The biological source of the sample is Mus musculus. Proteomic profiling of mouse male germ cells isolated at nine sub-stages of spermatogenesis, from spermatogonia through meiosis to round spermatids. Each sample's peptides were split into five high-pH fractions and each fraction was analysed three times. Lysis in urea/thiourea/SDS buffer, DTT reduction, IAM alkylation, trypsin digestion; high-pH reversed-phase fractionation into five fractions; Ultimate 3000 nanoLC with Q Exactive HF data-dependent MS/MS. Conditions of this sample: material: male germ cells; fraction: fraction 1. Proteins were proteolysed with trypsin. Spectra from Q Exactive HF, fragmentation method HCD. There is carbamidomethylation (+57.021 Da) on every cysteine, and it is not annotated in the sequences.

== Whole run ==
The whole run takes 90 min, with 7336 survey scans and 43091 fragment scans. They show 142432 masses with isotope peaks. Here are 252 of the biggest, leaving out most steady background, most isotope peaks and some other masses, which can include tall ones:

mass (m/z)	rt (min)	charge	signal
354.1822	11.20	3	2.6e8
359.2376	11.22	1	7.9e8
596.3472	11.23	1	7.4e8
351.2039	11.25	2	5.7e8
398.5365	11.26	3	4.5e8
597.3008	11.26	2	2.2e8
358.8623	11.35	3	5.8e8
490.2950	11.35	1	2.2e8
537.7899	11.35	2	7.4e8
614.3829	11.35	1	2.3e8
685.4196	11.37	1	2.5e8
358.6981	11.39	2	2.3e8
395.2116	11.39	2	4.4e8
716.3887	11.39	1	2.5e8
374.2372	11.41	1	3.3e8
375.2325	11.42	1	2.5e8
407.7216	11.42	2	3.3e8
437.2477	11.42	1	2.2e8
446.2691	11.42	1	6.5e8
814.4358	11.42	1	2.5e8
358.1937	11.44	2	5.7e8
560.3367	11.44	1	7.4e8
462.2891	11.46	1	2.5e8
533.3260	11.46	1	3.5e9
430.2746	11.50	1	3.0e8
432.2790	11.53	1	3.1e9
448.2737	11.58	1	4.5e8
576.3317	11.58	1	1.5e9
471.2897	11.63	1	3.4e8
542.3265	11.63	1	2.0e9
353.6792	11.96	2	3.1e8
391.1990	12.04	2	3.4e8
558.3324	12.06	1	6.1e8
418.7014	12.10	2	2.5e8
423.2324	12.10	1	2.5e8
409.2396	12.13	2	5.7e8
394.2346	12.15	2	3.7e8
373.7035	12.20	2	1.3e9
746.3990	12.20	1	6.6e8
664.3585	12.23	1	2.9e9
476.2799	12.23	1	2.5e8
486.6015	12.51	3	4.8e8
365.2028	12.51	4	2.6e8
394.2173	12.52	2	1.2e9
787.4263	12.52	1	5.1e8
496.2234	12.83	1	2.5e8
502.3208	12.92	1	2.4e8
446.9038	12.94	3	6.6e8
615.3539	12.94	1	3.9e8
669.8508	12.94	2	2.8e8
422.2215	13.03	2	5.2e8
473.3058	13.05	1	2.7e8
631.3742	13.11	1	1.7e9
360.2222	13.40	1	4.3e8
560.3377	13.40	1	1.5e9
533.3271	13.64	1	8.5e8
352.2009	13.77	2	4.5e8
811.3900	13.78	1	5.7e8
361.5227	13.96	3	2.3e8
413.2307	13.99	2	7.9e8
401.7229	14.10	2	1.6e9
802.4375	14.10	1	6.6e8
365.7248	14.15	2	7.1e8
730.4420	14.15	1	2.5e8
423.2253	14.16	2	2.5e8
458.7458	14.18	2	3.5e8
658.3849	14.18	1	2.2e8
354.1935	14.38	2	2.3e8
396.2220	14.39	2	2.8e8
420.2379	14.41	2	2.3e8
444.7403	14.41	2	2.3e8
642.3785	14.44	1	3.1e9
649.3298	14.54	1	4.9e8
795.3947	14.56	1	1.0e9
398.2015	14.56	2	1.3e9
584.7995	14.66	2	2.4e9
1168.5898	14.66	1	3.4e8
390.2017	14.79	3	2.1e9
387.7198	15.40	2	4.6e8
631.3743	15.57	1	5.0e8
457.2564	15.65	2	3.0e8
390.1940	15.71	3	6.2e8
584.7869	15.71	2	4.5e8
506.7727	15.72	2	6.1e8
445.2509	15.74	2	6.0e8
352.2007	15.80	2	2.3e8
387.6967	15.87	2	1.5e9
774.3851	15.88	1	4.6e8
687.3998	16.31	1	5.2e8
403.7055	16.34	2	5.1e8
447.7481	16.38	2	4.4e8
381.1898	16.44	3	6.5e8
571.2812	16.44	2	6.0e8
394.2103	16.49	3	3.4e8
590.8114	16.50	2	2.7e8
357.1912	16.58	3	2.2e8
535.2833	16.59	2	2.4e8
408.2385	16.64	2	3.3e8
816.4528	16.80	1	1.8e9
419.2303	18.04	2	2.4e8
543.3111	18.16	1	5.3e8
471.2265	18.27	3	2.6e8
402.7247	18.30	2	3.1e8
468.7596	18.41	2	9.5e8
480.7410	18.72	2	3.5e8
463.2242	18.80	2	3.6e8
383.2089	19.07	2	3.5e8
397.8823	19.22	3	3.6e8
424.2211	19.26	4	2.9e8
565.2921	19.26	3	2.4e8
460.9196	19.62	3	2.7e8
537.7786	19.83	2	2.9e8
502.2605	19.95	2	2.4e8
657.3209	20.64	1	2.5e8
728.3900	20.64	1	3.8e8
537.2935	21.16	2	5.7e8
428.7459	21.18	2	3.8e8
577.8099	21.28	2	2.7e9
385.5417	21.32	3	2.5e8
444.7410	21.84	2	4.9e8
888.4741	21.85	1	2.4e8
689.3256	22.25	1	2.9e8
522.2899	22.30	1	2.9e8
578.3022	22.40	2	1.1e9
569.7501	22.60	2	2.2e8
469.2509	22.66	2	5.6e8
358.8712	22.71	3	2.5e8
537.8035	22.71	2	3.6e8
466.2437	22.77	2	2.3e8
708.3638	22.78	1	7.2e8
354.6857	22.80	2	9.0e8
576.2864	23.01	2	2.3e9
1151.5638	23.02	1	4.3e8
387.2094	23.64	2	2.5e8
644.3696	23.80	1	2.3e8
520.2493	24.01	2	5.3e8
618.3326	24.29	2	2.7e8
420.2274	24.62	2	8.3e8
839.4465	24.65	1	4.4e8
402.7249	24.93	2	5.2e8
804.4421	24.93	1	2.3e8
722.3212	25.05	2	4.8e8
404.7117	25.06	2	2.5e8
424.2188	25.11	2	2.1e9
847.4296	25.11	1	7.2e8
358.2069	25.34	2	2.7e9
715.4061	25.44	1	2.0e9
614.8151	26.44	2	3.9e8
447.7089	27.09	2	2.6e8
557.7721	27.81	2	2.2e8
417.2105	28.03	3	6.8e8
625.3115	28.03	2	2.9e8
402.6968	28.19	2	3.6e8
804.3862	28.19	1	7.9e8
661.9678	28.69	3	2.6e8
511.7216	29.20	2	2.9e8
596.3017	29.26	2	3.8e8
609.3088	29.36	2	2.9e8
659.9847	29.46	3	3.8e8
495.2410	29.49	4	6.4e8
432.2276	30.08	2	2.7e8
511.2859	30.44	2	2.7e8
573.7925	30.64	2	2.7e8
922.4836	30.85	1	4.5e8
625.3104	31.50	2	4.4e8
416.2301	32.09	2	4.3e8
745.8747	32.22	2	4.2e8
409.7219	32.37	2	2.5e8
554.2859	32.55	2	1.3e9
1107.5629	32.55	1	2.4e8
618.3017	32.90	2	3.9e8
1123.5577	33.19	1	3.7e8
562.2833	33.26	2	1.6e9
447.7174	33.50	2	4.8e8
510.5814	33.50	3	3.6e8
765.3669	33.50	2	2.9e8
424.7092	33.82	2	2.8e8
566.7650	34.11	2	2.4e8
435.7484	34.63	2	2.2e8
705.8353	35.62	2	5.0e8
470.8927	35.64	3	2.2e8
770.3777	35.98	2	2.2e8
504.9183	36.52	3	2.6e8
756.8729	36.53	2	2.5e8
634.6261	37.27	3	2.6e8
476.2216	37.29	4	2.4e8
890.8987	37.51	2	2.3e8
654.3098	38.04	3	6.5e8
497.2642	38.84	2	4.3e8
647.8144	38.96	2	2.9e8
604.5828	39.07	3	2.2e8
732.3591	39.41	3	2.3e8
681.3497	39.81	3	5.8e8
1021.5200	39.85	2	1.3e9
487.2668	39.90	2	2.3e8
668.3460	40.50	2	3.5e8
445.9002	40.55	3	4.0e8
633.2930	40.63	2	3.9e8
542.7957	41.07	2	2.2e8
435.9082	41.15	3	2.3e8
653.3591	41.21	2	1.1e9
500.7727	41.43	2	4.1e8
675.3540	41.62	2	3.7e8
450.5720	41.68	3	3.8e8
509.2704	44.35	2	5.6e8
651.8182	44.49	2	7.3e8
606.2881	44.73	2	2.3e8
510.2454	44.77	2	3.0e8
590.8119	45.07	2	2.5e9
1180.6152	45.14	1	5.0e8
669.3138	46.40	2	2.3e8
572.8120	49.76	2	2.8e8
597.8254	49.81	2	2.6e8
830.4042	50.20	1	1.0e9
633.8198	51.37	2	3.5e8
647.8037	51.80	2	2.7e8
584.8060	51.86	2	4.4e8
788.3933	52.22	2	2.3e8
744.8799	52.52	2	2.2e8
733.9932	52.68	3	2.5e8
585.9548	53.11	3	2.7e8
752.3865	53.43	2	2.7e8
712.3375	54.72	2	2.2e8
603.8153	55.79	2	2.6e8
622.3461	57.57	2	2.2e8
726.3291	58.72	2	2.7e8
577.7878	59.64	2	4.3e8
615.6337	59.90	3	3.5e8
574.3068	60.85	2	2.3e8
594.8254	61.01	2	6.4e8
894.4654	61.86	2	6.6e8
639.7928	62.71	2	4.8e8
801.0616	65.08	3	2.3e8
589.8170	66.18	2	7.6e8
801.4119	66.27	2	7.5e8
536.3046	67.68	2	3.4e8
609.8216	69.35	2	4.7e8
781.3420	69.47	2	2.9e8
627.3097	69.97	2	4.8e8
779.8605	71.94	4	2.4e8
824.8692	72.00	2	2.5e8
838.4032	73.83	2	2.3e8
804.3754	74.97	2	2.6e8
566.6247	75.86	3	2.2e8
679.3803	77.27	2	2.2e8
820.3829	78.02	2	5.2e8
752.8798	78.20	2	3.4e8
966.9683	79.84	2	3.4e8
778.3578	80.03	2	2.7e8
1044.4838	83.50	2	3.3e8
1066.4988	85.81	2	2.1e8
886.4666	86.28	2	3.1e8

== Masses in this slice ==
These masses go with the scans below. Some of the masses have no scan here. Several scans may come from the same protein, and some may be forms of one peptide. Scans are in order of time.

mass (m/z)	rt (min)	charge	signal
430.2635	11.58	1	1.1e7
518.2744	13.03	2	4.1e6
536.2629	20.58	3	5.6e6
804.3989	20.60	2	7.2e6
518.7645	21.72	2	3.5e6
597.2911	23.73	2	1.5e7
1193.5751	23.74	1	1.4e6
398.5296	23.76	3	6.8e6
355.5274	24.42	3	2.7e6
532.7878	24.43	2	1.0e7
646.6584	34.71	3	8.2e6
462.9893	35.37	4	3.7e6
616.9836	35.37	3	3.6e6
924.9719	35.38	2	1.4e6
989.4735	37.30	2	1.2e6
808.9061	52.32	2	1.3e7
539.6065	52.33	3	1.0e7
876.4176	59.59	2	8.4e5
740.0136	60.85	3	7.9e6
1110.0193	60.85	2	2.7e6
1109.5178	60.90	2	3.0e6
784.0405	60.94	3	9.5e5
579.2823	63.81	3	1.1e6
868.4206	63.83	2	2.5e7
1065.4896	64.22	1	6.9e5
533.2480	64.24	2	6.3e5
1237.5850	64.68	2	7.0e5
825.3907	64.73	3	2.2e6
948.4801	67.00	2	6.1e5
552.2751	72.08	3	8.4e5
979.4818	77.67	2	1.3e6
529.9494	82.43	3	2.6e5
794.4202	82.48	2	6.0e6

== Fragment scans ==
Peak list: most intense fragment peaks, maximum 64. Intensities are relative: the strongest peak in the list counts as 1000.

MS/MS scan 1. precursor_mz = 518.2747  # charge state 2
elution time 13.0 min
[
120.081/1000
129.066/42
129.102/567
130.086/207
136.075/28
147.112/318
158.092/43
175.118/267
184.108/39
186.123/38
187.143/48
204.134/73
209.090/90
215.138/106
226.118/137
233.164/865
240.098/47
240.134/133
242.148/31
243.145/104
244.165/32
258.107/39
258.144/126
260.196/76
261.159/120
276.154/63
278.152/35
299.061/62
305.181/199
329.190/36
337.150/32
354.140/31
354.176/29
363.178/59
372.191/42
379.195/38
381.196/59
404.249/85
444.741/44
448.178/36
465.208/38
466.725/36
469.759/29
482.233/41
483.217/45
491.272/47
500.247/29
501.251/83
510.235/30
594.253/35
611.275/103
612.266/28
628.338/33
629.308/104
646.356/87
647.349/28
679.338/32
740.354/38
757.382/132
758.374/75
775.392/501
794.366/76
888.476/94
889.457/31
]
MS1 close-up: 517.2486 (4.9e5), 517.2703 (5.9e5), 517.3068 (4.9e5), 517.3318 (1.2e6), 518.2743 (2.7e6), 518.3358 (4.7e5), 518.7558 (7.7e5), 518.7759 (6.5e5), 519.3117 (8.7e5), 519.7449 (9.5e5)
Labelled peaks:
- y1 +K, 147.11
- y2 +E, 276.15
- y3 +K, 404.25
- y5 +QN, 646.36
- y6 +E, 775.39
- y7 +I, 888.48
- y7++, 444.74
- b2 +FI, 261.16
- y1-H2O, 129.10
- y1-NH3, 130.09
- y2-H2O, 258.14
- y5-H2O, 628.34
- y6-H2O, 757.38
- y6-H2O++, 379.20
- b2-H2O, 243.15
- b3-H2O, 372.19
- b4-H2O, 500.25
- a2, 233.16
- int EQ-H2O, 240.10
- int EQ, 258.11
- imm(F), 120.08
Potential peptides:
#1 FIEQNKEK (99%)
Protein: Structural maintenance of chromosomes protein 4 (Smc4, Q8CG47)

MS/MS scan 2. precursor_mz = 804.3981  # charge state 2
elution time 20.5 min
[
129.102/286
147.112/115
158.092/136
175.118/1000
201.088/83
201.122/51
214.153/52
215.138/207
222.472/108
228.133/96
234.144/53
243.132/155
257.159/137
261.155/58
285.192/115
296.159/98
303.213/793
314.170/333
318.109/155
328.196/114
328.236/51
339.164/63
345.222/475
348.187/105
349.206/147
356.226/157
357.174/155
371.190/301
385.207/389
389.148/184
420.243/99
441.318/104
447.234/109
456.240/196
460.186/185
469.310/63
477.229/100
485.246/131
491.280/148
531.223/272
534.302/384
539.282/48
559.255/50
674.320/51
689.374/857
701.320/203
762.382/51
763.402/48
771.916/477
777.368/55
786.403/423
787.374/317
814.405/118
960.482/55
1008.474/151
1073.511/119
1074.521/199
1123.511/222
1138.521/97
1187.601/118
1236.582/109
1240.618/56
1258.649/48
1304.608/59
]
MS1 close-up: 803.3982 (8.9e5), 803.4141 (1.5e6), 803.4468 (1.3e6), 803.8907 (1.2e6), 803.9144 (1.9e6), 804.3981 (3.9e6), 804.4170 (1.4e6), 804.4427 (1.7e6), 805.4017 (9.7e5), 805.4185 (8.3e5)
Labelled peaks:
- y1 +K, 147.11
- y2 +S, 234.14
- y3 +N, 348.19
- y4 +H, 485.25
- y6 +SE, 701.32
- y7 +I, 814.41
- y9 +GH, 1008.47
- y10 +D, 1123.51
- y11 +I, 1236.58
- b2 +LE, 243.13
- b3 +Q, 371.19
- y1-H2O, 129.10
- y12-NH3++, 674.32
- a2, 215.14
Potential peptides:
#1 LEQIDGHISEHNSK with an M+1 precursor (90%)
Protein: Structural maintenance of chromosomes protein 4 (Smc4, Q8CG47)

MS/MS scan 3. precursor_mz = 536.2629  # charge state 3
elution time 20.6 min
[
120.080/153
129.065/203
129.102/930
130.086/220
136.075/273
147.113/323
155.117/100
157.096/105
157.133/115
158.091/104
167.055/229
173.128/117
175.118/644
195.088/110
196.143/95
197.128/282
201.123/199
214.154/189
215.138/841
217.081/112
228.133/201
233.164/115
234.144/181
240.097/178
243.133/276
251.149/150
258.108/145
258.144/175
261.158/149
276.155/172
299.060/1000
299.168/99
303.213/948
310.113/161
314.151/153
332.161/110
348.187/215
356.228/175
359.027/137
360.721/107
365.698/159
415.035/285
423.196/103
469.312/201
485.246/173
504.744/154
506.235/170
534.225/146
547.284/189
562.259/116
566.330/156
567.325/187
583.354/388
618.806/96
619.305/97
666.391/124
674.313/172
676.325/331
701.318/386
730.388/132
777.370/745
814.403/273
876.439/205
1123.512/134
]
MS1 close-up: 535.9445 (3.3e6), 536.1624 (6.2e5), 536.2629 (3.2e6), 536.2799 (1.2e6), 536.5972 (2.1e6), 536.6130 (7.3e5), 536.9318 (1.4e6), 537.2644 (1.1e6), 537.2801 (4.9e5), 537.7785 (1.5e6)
Labelled peaks:
- y1 +K, 147.11
- y2 +S, 234.14
- y3 +N, 348.19
- y4 +H, 485.25
- y6 +SE, 701.32
- y7 +I, 814.40
- y9++ +GH, 504.74
- y10 +D, 1123.51
- y10++, 562.26
- y11++ +I, 618.81
- b2 +LE, 243.13
- y1-H2O, 129.10
- y1-NH3, 130.09
- y12-NH3++, 674.31
- a2, 215.14
- int DGH, 310.11
- int IDGH, 423.20
- y11++ 13C, 619.31
Potential peptides:
#1 LEQIDGHISEHNSK (99%)
Protein: Structural maintenance of chromosomes protein 4 (Smc4, Q8CG47)
Probably mixed in: KGVAINM[+15.9949]VTEEDKR [z=3] - y1 175.12, y2 303.21, b4 356.23, b5 469.31, y4 547.28, b6 583.35, y5 676.33, b7 730.39, y6 777.37, y7 876.44

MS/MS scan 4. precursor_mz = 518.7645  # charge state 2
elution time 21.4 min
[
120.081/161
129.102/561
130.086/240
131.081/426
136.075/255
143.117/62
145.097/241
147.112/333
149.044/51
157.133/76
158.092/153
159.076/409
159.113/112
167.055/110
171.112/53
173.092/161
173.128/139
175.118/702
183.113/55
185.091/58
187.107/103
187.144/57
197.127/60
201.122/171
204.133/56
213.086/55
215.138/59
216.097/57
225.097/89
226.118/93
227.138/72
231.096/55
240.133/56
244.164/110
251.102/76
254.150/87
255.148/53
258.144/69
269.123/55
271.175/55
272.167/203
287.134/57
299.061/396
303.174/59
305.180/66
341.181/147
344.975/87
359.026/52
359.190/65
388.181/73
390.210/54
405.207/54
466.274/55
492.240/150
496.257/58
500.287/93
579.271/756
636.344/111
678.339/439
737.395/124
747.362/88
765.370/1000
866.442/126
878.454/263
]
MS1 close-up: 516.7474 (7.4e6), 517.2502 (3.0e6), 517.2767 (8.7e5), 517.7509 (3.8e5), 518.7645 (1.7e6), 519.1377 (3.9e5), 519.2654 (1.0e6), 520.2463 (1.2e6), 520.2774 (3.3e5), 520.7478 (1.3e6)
Labelled peaks:
- y1 +R, 175.12
- y2 +P, 272.17
- b5, 579.27
- b6 +V, 678.34
- b7 +S, 765.37
- y1-NH3, 158.09
- y2-NH3, 255.15
- b7-H2O, 747.36
Potential peptides:
#1 KGM[+15.9949]VM[+15.9949]VSPR (85%)
#2 other (15%)
Protein: GTP-binding protein 1 (Gtpbp1, O08582)

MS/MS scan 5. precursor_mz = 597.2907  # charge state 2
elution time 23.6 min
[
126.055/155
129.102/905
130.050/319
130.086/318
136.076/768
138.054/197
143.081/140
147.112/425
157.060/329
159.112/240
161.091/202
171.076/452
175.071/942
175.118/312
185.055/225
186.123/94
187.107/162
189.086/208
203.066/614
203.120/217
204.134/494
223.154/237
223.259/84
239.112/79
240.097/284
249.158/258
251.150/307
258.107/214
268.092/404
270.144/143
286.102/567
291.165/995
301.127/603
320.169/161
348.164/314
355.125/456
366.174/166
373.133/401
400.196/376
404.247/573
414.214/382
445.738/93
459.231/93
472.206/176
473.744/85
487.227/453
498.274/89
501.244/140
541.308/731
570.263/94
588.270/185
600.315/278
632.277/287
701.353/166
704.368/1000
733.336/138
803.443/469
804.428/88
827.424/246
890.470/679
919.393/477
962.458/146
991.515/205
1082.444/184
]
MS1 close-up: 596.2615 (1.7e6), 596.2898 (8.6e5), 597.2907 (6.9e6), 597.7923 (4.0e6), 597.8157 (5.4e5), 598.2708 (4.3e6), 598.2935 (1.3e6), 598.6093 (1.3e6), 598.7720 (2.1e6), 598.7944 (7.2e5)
Labelled peaks:
- y1 +K, 147.11
- y2 +G, 204.13
- y3 +S, 291.17
- y4 +I, 404.25
- y5 +H, 541.31
- y6 +Y, 704.37
- y7 +V, 803.44
- y8 +S, 890.47
- y8++, 445.74
- y9 +T, 991.52
- b2 +DS, 203.07
- y1-H2O, 129.10
- y1-NH3, 130.09
- y2-H2O, 186.12
- y2-NH3, 187.11
- b2-H2O, 185.06
- b3-H2O, 286.10
- b4-H2O, 373.13
- b5-H2O, 472.21
- a2, 175.07
- int ST-CO, 161.09
- int ST-H2O, 171.08
- int ST, 189.09
- int HI-CO, 223.15
- int HI, 251.15
- int YH, 301.13
- int VYH, 400.20
- int YHI, 414.21
- int SVYH, 487.23
- int YHIS, 501.24
- imm(Y), 136.08
Potential peptides:
#1 DSTSVYHISGK (99%)
Protein: Structural maintenance of chromosomes protein 4 (Smc4, Q8CG47)

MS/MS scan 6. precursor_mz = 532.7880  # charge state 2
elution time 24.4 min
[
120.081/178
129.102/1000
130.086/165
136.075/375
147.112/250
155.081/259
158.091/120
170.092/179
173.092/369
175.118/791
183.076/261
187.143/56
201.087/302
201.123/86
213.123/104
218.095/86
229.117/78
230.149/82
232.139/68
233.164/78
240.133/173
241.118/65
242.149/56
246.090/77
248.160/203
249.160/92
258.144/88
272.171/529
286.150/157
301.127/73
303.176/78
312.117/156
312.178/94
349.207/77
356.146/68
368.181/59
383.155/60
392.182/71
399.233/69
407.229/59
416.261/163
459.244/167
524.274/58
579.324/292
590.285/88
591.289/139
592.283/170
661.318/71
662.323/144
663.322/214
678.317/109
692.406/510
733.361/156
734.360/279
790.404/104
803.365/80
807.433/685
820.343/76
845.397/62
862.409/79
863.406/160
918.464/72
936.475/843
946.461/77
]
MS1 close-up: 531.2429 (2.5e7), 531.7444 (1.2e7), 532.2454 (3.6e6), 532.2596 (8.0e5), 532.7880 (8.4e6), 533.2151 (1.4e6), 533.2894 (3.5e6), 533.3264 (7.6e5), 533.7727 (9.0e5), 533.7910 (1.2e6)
Labelled peaks:
- y1 +R, 175.12
- y2 +Q, 303.18
- y3 +L, 416.26
- y4 +Y, 579.32
- y5 +L, 692.41
- y6 +D, 807.43
- y7 +E, 936.48
- b2 +KE, 258.14
- y1-NH3, 158.09
- y2-NH3, 286.15
- y3-NH3, 399.23
- y6-NH3, 790.40
- y7-H2O, 918.46
- b2-H2O, 240.13
- b2-NH3, 241.12
- b3-NH3, 356.15
- a2, 230.15
- precursor-NH3++, 524.27
- int DLY, 392.18
- imm(Y), 136.08
Potential peptides:
#1 KEDLYLQR (99%)
Protein: Structural maintenance of chromosomes protein 4 (Smc4, Q8CG47)

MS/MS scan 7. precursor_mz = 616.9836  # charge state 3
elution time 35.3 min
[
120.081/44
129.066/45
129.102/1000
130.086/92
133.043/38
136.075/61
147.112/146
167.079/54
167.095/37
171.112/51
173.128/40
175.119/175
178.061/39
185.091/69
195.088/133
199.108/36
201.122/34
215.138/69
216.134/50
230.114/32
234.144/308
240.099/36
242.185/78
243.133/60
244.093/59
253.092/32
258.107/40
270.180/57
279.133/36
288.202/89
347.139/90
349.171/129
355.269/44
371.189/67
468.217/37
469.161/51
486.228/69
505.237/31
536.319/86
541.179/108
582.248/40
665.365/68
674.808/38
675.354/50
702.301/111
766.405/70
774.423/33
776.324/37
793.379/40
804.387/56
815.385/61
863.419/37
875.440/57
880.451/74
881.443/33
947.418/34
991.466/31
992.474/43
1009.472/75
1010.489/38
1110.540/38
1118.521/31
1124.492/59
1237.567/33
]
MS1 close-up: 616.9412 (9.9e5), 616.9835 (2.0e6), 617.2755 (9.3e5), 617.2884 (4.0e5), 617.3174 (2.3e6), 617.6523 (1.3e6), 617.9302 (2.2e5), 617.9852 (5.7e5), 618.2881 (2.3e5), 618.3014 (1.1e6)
Labelled peaks:
- y1 +K, 147.11
- y2 +S, 234.14
- y3 +N[+0.9840], 349.17
- y4 +H, 486.23
- y6 +SE, 702.30
- y7 +I, 815.39
- y9 +GH, 1009.47
- y9++, 505.24
- y10 +D, 1124.49
- y11 +I, 1237.57
- y14++ +LEQ, 804.39
- b2 +LK, 242.19
- b3 +L, 355.27
- y1-H2O, 129.10
- y1-NH3, 130.09
- y2-H2O, 216.13
- y4-H2O, 468.22
- y12-NH3++, 674.81
- int LEQ, 371.19
Potential peptides:
#1 LKLEQIDGHISEHN[+0.9840]SK (99%)
Protein: Structural maintenance of chromosomes protein 4 (Smc4, Q8CG47)

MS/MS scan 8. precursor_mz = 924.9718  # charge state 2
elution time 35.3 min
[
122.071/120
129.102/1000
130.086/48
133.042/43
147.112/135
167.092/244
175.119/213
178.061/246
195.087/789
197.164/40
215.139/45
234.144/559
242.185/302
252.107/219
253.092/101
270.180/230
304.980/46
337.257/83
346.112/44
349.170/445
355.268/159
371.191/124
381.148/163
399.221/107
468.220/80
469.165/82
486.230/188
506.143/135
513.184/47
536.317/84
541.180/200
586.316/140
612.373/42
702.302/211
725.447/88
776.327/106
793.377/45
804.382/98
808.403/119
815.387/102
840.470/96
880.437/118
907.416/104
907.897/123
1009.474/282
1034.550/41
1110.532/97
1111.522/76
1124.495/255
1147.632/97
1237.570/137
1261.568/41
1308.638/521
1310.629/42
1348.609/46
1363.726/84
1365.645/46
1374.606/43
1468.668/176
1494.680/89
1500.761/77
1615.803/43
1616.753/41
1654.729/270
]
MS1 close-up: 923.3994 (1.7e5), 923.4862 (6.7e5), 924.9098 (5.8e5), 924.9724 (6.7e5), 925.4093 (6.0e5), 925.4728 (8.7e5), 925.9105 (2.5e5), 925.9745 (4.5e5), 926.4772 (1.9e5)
The same neutral mass as scan 7, in a different charge state and at about the same time. The peaks in common include that scan's y3, y4, y6, y7, y9, y10, y11 and y14++.
Labelled peaks:
- y1 +K, 147.11
- y2 +S, 234.14
- y3 +N[+0.9840], 349.17
- y4 +H, 486.23
- y6 +SE, 702.30
- y7 +I, 815.39
- y9 +GH, 1009.47
- y10 +D, 1124.50
- y11 +I, 1237.57
- y12 +Q, 1365.65
- y13 +E, 1494.68
- y14++ +L, 804.38
- b2 +LK, 242.19
- b3 +L, 355.27
- b5 +EQ, 612.37
- b6 +I, 725.45
- b7 +D, 840.47
- b9 +GH, 1034.55
- b10 +I, 1147.63
- b12 +SE, 1363.73
- b13 +H, 1500.76
- b14 +N[+0.9840], 1615.80
- b14++, 808.40
- y1-H2O, 129.10
- y1-NH3, 130.09
- y4-H2O, 468.22
- y12-NH3, 1348.61
- b3-H2O, 337.26
- int LEQ, 371.19
- int SEHN[+0.9840], 469.17
Potential peptides:
#1 LKLEQIDGHISEHN[+0.9840]SK (99%)
Protein: Structural maintenance of chromosomes protein 4 (Smc4, Q8CG47)

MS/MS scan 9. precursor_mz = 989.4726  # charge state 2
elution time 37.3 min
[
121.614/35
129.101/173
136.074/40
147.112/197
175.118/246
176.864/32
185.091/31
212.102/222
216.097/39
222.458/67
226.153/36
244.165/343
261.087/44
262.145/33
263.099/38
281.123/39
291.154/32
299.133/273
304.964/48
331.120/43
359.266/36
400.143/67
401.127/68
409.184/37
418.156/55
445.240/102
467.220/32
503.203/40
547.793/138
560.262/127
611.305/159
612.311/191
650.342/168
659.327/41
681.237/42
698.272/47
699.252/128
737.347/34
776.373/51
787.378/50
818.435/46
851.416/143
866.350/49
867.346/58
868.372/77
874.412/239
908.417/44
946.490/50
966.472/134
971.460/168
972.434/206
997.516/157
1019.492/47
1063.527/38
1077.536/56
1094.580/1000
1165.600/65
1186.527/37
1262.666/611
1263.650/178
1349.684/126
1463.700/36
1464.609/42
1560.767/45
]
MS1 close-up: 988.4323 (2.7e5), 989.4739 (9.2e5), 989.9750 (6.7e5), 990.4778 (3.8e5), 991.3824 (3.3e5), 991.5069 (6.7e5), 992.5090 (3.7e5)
Labelled peaks:
- y1 +K, 147.11
- y2 +P, 244.17
- y4 +SN, 445.24
- y5 +D, 560.26
- y6 +V, 659.33
- y7 +Q, 787.38
- y9 +PL, 997.52
- y10 +P, 1094.58
- y10++, 547.79
- y11 +A, 1165.60
- y12 +P, 1262.67
- y13 +S, 1349.68
- y15 +PN, 1560.77
- b2 +QS, 216.10
- b3 +D, 331.12
- b4 +S, 418.16
- y1-H2O, 129.10
- y2-H2O, 226.15
- y10-NH3, 1077.54
- b4-H2O, 400.14
- b4-NH3, 401.13
- b7-H2O, 698.27
- b7-NH3, 699.25
- b9-H2O, 866.35
- b9-NH3, 867.35
- int SP, 185.09
- int PN, 212.10
- int SPN-H2O, 281.12
- int SPN, 299.13
- int PNSPA, 467.22
- int PPLQVD, 650.34
Potential peptides:
#1 QSDSPNSPAPPLQVDSNPK (99%)
Protein: Histone-lysine N-methyltransferase SETD2 (Setd2, E9Q5F9)

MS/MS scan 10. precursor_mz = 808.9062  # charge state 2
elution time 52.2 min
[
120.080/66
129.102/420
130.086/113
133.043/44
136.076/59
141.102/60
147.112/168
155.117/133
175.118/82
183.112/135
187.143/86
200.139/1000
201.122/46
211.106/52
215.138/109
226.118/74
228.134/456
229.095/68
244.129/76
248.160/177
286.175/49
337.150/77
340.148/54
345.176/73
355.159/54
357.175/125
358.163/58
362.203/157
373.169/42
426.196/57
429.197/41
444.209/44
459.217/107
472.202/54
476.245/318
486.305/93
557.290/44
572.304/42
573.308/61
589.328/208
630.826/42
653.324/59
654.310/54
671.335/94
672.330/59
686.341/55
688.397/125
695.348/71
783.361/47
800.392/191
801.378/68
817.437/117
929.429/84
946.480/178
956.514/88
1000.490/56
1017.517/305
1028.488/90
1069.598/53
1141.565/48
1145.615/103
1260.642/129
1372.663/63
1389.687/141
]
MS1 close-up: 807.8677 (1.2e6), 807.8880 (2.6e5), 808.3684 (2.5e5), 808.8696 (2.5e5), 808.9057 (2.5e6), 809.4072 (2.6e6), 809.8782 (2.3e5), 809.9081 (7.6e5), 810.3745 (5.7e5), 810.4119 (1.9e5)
Labelled peaks:
- y1 +K, 147.11
- y2 +T, 248.16
- y3 +N, 362.20
- y4 +N, 476.25
- y5 +I, 589.33
- y6 +V, 688.40
- y7 +E, 817.44
- y8 +E, 946.48
- y9 +A, 1017.52
- y10 +K, 1145.62
- y10++, 573.31
- y11 +D, 1260.64
- y11++, 630.83
- y12 +E, 1389.69
- y12++, 695.35
- b2 +NI, 228.13
- b3 +E, 357.18
- b4 +D, 472.20
- b6 +KA, 671.34
- b8 +EE, 929.43
- b9 +V, 1028.49
- b10 +I, 1141.57
- y1-H2O, 129.10
- y1-NH3, 130.09
- y3-NH3, 345.18
- y4-NH3, 459.22
- y5-NH3, 572.30
- y9-NH3, 1000.49
- y12-NH3, 1372.66
- y12-H2O++, 686.34
- b2-NH3, 211.11
- b3-NH3, 340.15
- b6-H2O, 653.32
- b6-NH3, 654.31
- a2, 200.14
- a4, 444.21
- int NN, 229.10
- int DK, 244.13
- int EDK-H2O, 355.16
- int EDK, 373.17
- int AEEV, 429.20
Potential peptides:
#1 NIEDKAEEVINNTK (99%)
Protein: Structural maintenance of chromosomes protein 4 (Smc4, Q8CG47)

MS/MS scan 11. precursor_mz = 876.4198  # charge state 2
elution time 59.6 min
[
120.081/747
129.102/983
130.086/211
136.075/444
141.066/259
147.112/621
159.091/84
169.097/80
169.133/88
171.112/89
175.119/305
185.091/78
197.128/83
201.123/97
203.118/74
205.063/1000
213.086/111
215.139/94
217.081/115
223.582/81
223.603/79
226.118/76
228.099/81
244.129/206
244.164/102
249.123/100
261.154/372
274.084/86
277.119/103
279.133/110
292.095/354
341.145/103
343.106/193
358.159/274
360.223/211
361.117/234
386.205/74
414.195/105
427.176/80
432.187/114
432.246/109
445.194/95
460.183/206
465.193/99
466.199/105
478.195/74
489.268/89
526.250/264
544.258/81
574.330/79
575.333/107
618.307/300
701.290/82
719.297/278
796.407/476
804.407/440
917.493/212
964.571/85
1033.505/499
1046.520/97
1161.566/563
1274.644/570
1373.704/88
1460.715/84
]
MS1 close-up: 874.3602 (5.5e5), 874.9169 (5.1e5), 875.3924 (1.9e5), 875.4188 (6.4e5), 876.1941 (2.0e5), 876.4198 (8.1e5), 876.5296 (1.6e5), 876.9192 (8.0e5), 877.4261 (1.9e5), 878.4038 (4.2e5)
Labelled peaks:
- y1 +K, 147.11
- y2 +N, 261.15
- y3 +V, 360.22
- y4 +E, 489.27
- y5 +E, 618.31
- y7 +SV, 804.41
- y8 +I, 917.49
- y10 +DE, 1161.57
- y11 +I, 1274.64
- y12 +V, 1373.70
- b2 +M[+15.9949]G, 205.06
- b3 +S, 292.10
- b5 +SV, 478.20
- y1-H2O, 129.10
- y1-NH3, 130.09
- y2-NH3, 244.13
- b2-CH4SO, 141.07
- b3-CH4SO, 228.10
- b3-H2O, 274.08
- b4-H2O, 361.12
- b5-CH4SO, 414.20
- b5-H2O, 460.18
- int IS, 201.12
- int IDE, 358.16
- int DEIS, 445.19
Potential peptides:
#1 M[+15.9949]GSSVIDEISVEEVNK (99%)
Protein: Structural maintenance of chromosomes protein 4 (Smc4, Q8CG47)

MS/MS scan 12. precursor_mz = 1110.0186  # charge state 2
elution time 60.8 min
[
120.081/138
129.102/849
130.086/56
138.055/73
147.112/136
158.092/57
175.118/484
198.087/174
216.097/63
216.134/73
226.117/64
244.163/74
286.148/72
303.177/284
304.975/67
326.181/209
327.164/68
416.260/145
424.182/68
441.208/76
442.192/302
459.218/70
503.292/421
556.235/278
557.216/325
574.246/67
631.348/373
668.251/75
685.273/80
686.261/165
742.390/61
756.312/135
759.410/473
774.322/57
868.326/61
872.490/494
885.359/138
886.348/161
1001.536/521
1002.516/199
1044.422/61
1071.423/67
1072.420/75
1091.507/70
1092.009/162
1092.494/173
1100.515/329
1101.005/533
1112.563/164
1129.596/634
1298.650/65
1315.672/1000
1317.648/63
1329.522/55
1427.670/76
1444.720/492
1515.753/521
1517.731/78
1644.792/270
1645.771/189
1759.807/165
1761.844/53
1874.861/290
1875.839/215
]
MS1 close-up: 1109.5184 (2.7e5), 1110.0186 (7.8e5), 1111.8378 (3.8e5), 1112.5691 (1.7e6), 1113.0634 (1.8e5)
Labelled peaks:
- y1 +R, 175.12
- y2 +Q, 303.18
- y3 +I, 416.26
- y4 +S, 503.29
- y5 +Q, 631.35
- y6 +Q, 759.41
- y7 +L, 872.49
- y8 +E, 1001.54
- y9 +Q, 1129.60
- y10 +W, 1315.67
- y11 +E, 1444.72
- y12 +A, 1515.75
- y13 +E, 1644.79
- y14 +D, 1759.81
- y15 +D, 1874.86
- b2 +QS, 216.10
- b4 +KD, 459.22
- b5 +D, 574.25
- b7 +EA, 774.32
- y1-NH3, 158.09
- y2-NH3, 286.15
- y6-NH3, 742.39
- y9-NH3, 1112.56
- y10-NH3, 1298.65
- b2-H2O, 198.09
- b3-H2O, 326.18
- b3-NH3, 327.16
- b4-H2O, 441.21
- b4-NH3, 442.19
- b5-H2O, 556.24
- b5-NH3, 557.22
- b6-H2O, 685.27
- b6-NH3, 686.26
- b7-H2O, 756.31
- b8-H2O, 885.36
- b8-NH3, 886.35
- b9-NH3, 1072.42
- b11-NH3, 1329.52
- precursor-H2O++, 1100.52
- precursor-NH3++, 1101.01
- int SK, 216.13
Potential peptides:
#1 QSKDDEAEWQELQQSIQR with an M+1 precursor (99%)
Protein: Translocation protein SEC63 homolog (Sec63, Q8VHE0)

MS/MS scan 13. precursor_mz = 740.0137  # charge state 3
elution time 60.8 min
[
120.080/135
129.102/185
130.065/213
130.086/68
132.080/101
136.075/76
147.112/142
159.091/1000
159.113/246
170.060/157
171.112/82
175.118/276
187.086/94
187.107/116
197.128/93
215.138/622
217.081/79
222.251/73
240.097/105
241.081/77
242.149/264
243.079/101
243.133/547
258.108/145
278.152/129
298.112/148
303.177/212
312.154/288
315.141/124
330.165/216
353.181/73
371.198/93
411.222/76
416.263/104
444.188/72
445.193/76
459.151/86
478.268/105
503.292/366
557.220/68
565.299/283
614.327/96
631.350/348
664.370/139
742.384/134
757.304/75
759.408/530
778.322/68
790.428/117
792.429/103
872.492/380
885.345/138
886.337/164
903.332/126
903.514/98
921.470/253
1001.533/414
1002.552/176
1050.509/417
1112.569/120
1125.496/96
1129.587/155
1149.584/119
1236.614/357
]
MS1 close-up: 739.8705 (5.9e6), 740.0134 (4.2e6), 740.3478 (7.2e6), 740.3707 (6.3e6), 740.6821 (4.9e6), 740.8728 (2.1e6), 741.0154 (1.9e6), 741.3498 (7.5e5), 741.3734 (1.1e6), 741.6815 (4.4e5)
Labelled peaks:
- y1 +R, 175.12
- y2 +Q, 303.18
- y3 +I, 416.26
- y4 +S, 503.29
- y5 +Q, 631.35
- y6 +Q, 759.41
- y7 +L, 872.49
- y8 +E, 1001.53
- y9 +Q, 1129.59
- y9++, 565.30
- y5-NH3, 614.33
- y6-NH3, 742.38
- y6-H2O++, 371.20
- y9-NH3, 1112.57
- b5-NH3, 557.22
- b7-NH3, 757.30
- b8-NH3, 886.34
- int QE-H2O, 240.10
- int LQ, 242.15
- int QE, 258.11
- int WQ, 315.14
- int EWQ, 444.19
- imm(W), 159.09
Potential peptides:
#1 QSKDDEAEWQELQQSIQR (99%)
Protein: Translocation protein SEC63 homolog (Sec63, Q8VHE0)
Probably mixed in: LESVEEQVSTVMK [z=2] - y1 147.11, b2 243.13, y2 278.15, b3 330.17, y4 478.27, y6 664.37, y7 792.43, y8 921.47, y9 1050.51, y10 1149.58, y11 1236.61

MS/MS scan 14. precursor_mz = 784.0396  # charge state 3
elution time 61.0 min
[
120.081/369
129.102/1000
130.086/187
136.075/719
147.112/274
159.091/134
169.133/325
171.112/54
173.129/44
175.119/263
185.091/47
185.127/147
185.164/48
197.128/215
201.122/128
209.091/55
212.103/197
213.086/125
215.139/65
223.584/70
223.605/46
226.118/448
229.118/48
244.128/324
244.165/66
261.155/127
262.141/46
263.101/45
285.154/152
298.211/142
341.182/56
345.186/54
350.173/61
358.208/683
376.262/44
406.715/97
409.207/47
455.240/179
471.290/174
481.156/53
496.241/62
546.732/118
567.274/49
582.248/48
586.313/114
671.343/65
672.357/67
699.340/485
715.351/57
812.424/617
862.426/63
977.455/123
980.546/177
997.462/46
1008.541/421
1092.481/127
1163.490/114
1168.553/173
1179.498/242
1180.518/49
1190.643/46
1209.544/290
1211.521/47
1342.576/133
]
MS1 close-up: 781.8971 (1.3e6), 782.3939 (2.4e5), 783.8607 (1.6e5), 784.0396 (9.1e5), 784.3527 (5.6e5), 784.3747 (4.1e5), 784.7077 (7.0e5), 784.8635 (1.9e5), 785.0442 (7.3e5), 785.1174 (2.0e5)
Labelled peaks:
- y1 +K, 147.11
- y2 +N, 261.16
- y3 +P, 358.21
- y4 +L, 471.29
- y5 +D, 586.31
- y6 +E, 715.35
- y7 +F, 862.43
- y8 +D, 977.46
- y9 +D, 1092.48
- y10 +S, 1179.50
- y11 +Y, 1342.58
- b3 +TSR, 345.19
- b6 +PQE, 699.34
- b6++, 350.17
- b7 +L, 812.42
- b7++, 406.72
- b8++ +P, 455.24
- b9 +V, 1008.54
- y1-H2O, 129.10
- y1-NH3, 130.09
- y2-NH3, 244.13
- y3-NH3, 341.18
- a6, 671.34
- a9, 980.55
- int PV-CO, 169.13
- int PV, 197.13
- int DL-CO, 201.12
- int PN, 212.10
- int PQ, 226.12
- int DL, 229.12
- int DF, 263.10
- int YSDD, 481.16
- imm(F), 120.08
- imm(Y), 136.08
Potential peptides:
#1 TSRPQELPVYSDDFEDLPNK (99%)
Protein: Histone-lysine N-methyltransferase SETD2 (Setd2, E9Q5F9)

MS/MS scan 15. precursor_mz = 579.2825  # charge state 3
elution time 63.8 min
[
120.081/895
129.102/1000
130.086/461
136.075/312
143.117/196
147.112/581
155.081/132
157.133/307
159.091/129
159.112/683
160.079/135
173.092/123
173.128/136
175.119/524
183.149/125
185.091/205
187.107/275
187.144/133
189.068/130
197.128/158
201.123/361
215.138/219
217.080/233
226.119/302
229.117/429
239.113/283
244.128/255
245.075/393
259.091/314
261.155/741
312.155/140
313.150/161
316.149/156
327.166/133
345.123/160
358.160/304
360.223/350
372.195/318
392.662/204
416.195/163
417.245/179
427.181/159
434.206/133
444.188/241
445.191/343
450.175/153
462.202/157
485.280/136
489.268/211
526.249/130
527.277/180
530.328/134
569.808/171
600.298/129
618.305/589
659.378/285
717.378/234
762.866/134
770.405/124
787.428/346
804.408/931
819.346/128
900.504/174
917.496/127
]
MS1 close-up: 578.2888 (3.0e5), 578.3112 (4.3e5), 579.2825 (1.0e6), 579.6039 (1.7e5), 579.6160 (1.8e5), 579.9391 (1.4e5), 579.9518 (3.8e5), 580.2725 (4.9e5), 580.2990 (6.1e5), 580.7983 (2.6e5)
Against scan 11, the neutral mass is about 16.00 Da lighter. The peaks in common include that scan's y1, y2, y3, y4, y5, y7 and y8. Moved by the same mass: that scan's b2 to 189.07, b5 to 462.20.
Labelled peaks:
- y1 +K, 147.11
- y2 +N, 261.16
- y3 +V, 360.22
- y4 +E, 489.27
- y5 +E, 618.31
- y6 +V, 717.38
- y7 +S, 804.41
- y8 +I, 917.50
- b2 +MG, 189.07
- b5 +SSV, 462.20
- b8 +IDE, 819.35
- y1-H2O, 129.10
- y1-NH3, 130.09
- y2-NH3, 244.13
- y5-H2O, 600.30
- b4-H2O, 345.12
- b5-H2O, 444.19
- a5, 434.21
- int SVE, 316.15
- int IDE, 358.16
- int DEIS, 445.19
Potential peptides:
#1 MGSSVIDEISVEEVNK (99%)
Protein: Structural maintenance of chromosomes protein 4 (Smc4, Q8CG47)

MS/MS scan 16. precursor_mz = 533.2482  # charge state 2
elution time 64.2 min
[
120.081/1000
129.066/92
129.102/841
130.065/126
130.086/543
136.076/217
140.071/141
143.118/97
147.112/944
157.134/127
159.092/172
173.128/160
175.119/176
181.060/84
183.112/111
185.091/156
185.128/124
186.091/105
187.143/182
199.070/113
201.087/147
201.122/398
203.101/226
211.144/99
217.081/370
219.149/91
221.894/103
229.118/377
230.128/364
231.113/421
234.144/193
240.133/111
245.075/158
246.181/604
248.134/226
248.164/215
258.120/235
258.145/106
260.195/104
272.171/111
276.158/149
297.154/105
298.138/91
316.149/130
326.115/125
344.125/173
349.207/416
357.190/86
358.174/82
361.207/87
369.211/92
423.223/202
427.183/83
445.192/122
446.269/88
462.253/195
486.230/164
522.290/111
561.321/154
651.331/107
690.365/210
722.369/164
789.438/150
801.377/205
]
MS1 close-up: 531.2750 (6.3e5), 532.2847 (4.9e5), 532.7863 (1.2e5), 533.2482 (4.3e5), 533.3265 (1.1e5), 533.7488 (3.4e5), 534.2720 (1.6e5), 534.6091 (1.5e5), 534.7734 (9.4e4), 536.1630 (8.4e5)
Labelled peaks:
- y1 +K, 147.11
- y2 +E, 276.16
- y3 +F, 423.22
- y4 +V, 522.29
- y5 +E, 651.33
- y6 +A, 722.37
- b3 +[-17.0265]-QTM, 344.13
- y1-H2O, 129.10
- y1-NH3, 130.09
- y2-H2O, 258.15
- b3-H2O, 326.12
- a2, 185.09
- imm(F), 120.08
Potential peptides:
#1 [-17.0265]-QTMAEVFEK (99%)
Protein: Translocation protein SEC63 homolog (Sec63, Q8VHE0)

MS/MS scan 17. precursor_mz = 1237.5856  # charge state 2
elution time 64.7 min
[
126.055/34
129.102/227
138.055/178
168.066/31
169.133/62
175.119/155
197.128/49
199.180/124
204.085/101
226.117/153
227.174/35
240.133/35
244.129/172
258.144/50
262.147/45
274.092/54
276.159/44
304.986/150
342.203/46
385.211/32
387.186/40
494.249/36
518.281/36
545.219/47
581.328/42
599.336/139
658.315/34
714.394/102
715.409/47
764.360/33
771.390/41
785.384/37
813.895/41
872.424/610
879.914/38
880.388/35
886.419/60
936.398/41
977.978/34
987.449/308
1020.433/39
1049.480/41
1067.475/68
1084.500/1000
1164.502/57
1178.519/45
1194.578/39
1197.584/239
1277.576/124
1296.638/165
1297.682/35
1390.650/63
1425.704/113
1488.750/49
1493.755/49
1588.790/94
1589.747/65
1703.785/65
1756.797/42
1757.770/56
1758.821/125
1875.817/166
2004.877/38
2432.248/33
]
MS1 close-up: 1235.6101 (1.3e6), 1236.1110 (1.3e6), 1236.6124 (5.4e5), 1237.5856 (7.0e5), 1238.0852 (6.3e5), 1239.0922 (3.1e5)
Labelled peaks:
- y1 +R, 175.12
- y2 +S, 262.15
- y6, 785.38
- y7 +S, 872.42
- y8 +N[+0.9840], 987.45
- y9 +P, 1084.50
- y10 +L, 1197.58
- y11 +V, 1296.64
- y12 +E, 1425.70
- y13 +Y, 1588.79
- y14 +D, 1703.79
- y16 +GD, 1875.82
- y17 +E, 2004.88
- b2 +II, 227.17
- b3 +D, 342.20
- b5 +KE, 599.34
- b7 +GD, 771.39
- b8 +D, 886.42
- b9 +Y, 1049.48
- b10 +E, 1178.52
- b11 +V, 1277.58
- b12 +L, 1390.65
- y9-NH3, 1067.48
- b5-H2O, 581.33
- a2, 199.18
- int KE-H2O, 240.13
- int DK, 244.13
- int KE, 258.14
Potential peptides:
#1 IIDKEGDDYEVLPN[+0.9840]SNFYVSR (99%)
Protein: Structural maintenance of chromosomes protein 4 (Smc4, Q8CG47)

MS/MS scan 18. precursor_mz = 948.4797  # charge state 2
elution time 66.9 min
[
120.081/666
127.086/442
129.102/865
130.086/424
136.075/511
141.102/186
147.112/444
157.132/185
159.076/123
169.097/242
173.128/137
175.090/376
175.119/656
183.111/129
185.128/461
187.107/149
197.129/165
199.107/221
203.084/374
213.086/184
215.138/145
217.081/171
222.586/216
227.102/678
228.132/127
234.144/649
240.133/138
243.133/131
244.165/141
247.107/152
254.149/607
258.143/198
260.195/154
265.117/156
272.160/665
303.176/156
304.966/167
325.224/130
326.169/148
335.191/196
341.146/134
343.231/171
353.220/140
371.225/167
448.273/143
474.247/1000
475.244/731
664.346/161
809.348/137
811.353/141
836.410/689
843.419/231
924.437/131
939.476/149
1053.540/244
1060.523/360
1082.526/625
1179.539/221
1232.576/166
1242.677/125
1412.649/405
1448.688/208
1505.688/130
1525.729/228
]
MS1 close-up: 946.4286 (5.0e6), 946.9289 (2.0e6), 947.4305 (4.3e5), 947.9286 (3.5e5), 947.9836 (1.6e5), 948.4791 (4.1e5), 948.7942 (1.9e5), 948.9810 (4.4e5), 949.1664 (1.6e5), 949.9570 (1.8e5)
Labelled peaks:
- y1 +K, 147.11
- y2 +S, 234.14
- y3 +T, 335.19
- y4 +L, 448.27
- y6 +SE, 664.35
- y10, 1082.53
- y13 +NTD, 1412.65
- y14 +L, 1525.73
- b2 +LA, 185.13
- b3 +S, 272.16
- b4 +V, 371.23
- b14, 1448.69
- y1-H2O, 129.10
- y1-NH3, 130.09
- y11-H2O, 1179.54
- b3-H2O, 254.15
- b4-H2O, 353.22
- a2, 157.13
- a3, 244.17
- a4, 343.23
- precursor-H2O++, 939.48
- int ASV-H2O, 240.13
- int ASV, 258.14
Potential peptides:
#1 LASVLNTDPALDSELTSK with a sodium ion in place of a proton (+21.982 Da); the site is not settled (90%)
Protein: Dipeptidyl peptidase 3 (Dpp3, Q99KK7)

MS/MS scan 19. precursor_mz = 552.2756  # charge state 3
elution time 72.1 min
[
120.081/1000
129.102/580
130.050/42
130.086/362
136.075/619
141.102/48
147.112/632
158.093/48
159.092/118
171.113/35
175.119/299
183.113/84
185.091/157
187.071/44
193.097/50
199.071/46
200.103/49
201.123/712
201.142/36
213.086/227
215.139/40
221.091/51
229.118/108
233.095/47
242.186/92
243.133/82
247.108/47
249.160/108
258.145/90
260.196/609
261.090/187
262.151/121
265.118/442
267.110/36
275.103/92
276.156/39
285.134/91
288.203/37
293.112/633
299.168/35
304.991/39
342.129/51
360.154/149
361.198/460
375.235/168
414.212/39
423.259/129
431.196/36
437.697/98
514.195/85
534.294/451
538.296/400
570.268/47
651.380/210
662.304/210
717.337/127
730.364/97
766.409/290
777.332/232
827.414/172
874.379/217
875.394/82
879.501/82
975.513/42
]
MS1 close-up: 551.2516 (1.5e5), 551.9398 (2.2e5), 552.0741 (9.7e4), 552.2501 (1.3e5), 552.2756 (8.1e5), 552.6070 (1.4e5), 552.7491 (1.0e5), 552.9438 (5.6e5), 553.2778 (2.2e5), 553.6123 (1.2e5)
Labelled peaks:
- y1 +R, 175.12
- y2 +S, 262.15
- y3 +L, 375.24
- y4 +Y, 538.30
- y5 +I, 651.38
- y6 +D, 766.41
- y7 +L, 879.50
- b2 +ME, 261.09
- b3 +V, 360.15
- b4 +A, 431.20
- y1-NH3, 158.09
- a2, 233.10
- precursor++, 827.41
- int VAQ, 299.17
- imm(Y), 136.08
Potential peptides:
#1 MEVAQSELDIYLSR with an M+1 precursor (99%)
Protein: Structural maintenance of chromosomes protein 4 (Smc4, Q8CG47)

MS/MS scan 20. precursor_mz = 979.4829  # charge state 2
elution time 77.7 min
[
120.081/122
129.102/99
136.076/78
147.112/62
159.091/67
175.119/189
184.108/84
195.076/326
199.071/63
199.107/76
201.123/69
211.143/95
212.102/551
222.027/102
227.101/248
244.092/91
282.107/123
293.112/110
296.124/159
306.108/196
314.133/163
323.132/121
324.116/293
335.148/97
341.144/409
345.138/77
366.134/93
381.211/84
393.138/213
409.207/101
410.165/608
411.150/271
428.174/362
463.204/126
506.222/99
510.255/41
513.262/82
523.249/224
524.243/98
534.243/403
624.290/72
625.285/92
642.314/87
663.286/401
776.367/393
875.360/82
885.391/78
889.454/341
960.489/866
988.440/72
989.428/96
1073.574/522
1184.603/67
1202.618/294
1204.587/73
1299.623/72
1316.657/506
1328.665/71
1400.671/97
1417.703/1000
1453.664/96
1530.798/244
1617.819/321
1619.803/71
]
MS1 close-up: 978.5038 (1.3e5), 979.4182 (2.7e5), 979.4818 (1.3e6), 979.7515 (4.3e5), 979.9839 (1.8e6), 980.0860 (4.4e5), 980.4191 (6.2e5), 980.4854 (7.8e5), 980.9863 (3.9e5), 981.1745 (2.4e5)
Labelled peaks:
- y1 +R, 175.12
- y2 +C, 335.15
- y3 +Q, 463.20
- y4 +A, 534.24
- y5 +E, 663.29
- y6 +L, 776.37
- y7 +L, 889.45
- y8 +A, 960.49
- y9 +I, 1073.57
- y10 +E, 1202.62
- y11 +N, 1316.66
- y12 +T, 1417.70
- y13 +I, 1530.80
- y14 +S, 1617.82
- b2 +NP, 212.10
- b3 +E, 341.14
- b4 +S, 428.17
- b8, 885.39
- y10-H2O, 1184.60
- y11-NH3, 1299.62
- y12-NH3, 1400.67
- b2-NH3, 195.08
- b3-H2O, 323.13
- b3-NH3, 324.12
- b4-H2O, 410.17
- b4-NH3, 411.15
- b5-H2O, 523.25
- b6-H2O, 624.29
- b6-NH3, 625.29
- a2, 184.11
- int PE-CO, 199.11
- int SI, 201.12
- int PE, 227.10
- int NE, 244.09
- int PES-H2O, 296.12
- int PES, 314.13
- int TNE, 345.14
Potential peptides:
#1 NPESITNEIALLEAQCR (99%)
Protein: Structural maintenance of chromosomes protein 4 (Smc4, Q8CG47)

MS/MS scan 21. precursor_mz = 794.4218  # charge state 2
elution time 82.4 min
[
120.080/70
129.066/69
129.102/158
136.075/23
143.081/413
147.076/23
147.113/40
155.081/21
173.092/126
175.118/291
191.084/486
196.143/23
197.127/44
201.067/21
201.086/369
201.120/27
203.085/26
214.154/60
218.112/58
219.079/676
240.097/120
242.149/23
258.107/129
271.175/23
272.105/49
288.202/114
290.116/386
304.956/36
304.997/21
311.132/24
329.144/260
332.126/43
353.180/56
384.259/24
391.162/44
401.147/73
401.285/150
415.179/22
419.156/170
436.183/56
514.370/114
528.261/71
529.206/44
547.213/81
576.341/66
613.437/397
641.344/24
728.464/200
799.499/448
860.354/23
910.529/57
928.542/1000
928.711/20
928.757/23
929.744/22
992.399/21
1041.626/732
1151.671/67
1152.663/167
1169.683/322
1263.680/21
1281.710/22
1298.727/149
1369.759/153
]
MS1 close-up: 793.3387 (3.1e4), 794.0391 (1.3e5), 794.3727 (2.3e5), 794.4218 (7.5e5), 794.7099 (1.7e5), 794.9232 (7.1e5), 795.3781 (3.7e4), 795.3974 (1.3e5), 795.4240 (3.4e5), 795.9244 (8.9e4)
Labelled peaks:
- y1 +R, 175.12
- y2 +L, 288.20
- y3 +L, 401.29
- y4 +I, 514.37
- y5 +V, 613.44
- y6 +D, 728.46
- y7 +A, 799.50
- y8 +E, 928.54
- y9 +I, 1041.63
- y10 +Q, 1169.68
- y11 +E, 1298.73
- y12 +A, 1369.76
- b2 +SM, 219.08
- b3 +A, 290.12
- b4 +E, 419.16
- b5 +Q, 547.21
- y2-NH3, 271.18
- y3-NH3, 384.26
- y8-H2O, 910.53
- y10-H2O, 1151.67
- y10-NH3, 1152.66
- y10-H2O++, 576.34
- y11-NH3, 1281.71
- b2-H2O, 201.07
- b3-H2O, 272.11
- b4-H2O, 401.15
- b5-H2O, 529.21
- a2, 191.08
- a4, 391.16
- int AE-CO, 173.09
- int AE, 201.09
- int MA, 203.09
- int QI-CO, 214.15
- int EQ-H2O, 240.10
- int QI, 242.15
- int EQ, 258.11
- int AEQ-H2O, 311.13
- int AEQ, 329.14
- int MAE, 332.13
- int EADV, 415.18
Potential peptides:
#1 SMAEQIEADVILLR (99%)
Protein: GTP-binding protein 1 (Gtpbp1, O08582)

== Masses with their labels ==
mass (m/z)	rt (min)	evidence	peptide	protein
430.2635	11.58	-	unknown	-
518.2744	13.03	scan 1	FIEQNKEK	Smc4
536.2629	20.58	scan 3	LEQIDGHISEHNSK	Smc4
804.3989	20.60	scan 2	LEQIDGHISEHNSK with an M+1 precursor	Smc4
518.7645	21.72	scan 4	KGM[+15.9949]VM[+15.9949]VSPR	Gtpbp1
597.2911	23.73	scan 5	DSTSVYHISGK	Smc4
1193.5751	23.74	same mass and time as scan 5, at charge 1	DSTSVYHISGK	Smc4
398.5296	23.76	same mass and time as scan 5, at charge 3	DSTSVYHISGK	Smc4
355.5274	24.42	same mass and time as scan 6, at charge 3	KEDLYLQR	Smc4
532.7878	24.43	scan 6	KEDLYLQR	Smc4
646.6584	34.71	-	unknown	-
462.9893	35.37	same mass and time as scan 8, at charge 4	LKLEQIDGHISEHN[+0.9840]SK	Smc4
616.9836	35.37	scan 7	LKLEQIDGHISEHN[+0.9840]SK	Smc4
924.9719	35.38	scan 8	LKLEQIDGHISEHN[+0.9840]SK	Smc4
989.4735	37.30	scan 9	QSDSPNSPAPPLQVDSNPK	Setd2
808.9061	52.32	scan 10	NIEDKAEEVINNTK	Smc4
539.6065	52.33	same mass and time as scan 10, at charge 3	NIEDKAEEVINNTK	Smc4
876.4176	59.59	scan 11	M[+15.9949]GSSVIDEISVEEVNK	Smc4
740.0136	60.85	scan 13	QSKDDEAEWQELQQSIQR	Sec63
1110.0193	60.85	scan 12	QSKDDEAEWQELQQSIQR with an M+1 precursor	Sec63
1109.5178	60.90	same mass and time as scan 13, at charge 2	QSKDDEAEWQELQQSIQR	Sec63
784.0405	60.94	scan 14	TSRPQELPVYSDDFEDLPNK	Setd2
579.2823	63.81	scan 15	MGSSVIDEISVEEVNK	Smc4
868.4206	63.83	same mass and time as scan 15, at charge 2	MGSSVIDEISVEEVNK	Smc4
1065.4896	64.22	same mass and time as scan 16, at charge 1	[-17.0265]-QTMAEVFEK	Sec63
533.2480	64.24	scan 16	[-17.0265]-QTMAEVFEK	Sec63
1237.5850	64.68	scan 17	IIDKEGDDYEVLPN[+0.9840]SNFYVSR	Smc4
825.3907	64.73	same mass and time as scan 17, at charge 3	IIDKEGDDYEVLPN[+0.9840]SNFYVSR	Smc4
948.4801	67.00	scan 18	LASVLNTDPALDSELTSK + a sodium ion in place of a proton (+21.982 Da) (site open)	Dpp3
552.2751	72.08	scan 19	MEVAQSELDIYLSR with an M+1 precursor	Smc4
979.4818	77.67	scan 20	NPESITNEIALLEAQCR	Smc4
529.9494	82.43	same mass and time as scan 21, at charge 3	SMAEQIEADVILLR	Gtpbp1
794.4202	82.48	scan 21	SMAEQIEADVILLR	Gtpbp1

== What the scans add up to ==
- Scans 1, 2, 3, 5, 6, 7, 8, 10, 11, 15, 17, 19 and 20: 10 peptides of Structural maintenance of chromosomes protein 4 (Smc4, Q8CG47). These scans cover residues 165-185, 190-200, 380-387, 497-510, 761-776, 962-975, 1014-1029, 1066-1082 and 1097-1104 of its 1286 residues.
- Scans 4 and 21: 2 peptides of GTP-binding protein 1 (Gtpbp1, O08582). These scans cover residues 122-135 and 475-483 of its 668 residues.
- Scans 9 and 14: 2 peptides of Histone-lysine N-methyltransferase SETD2 (Setd2, E9Q5F9). These scans cover residues 98-116 and 1168-1187 of its 2537 residues.
- Scans 12, 13 and 16: 2 peptides of Translocation protein SEC63 homolog (Sec63, Q8VHE0). These scans cover residues 477-485 and 605-622 of its 760 residues.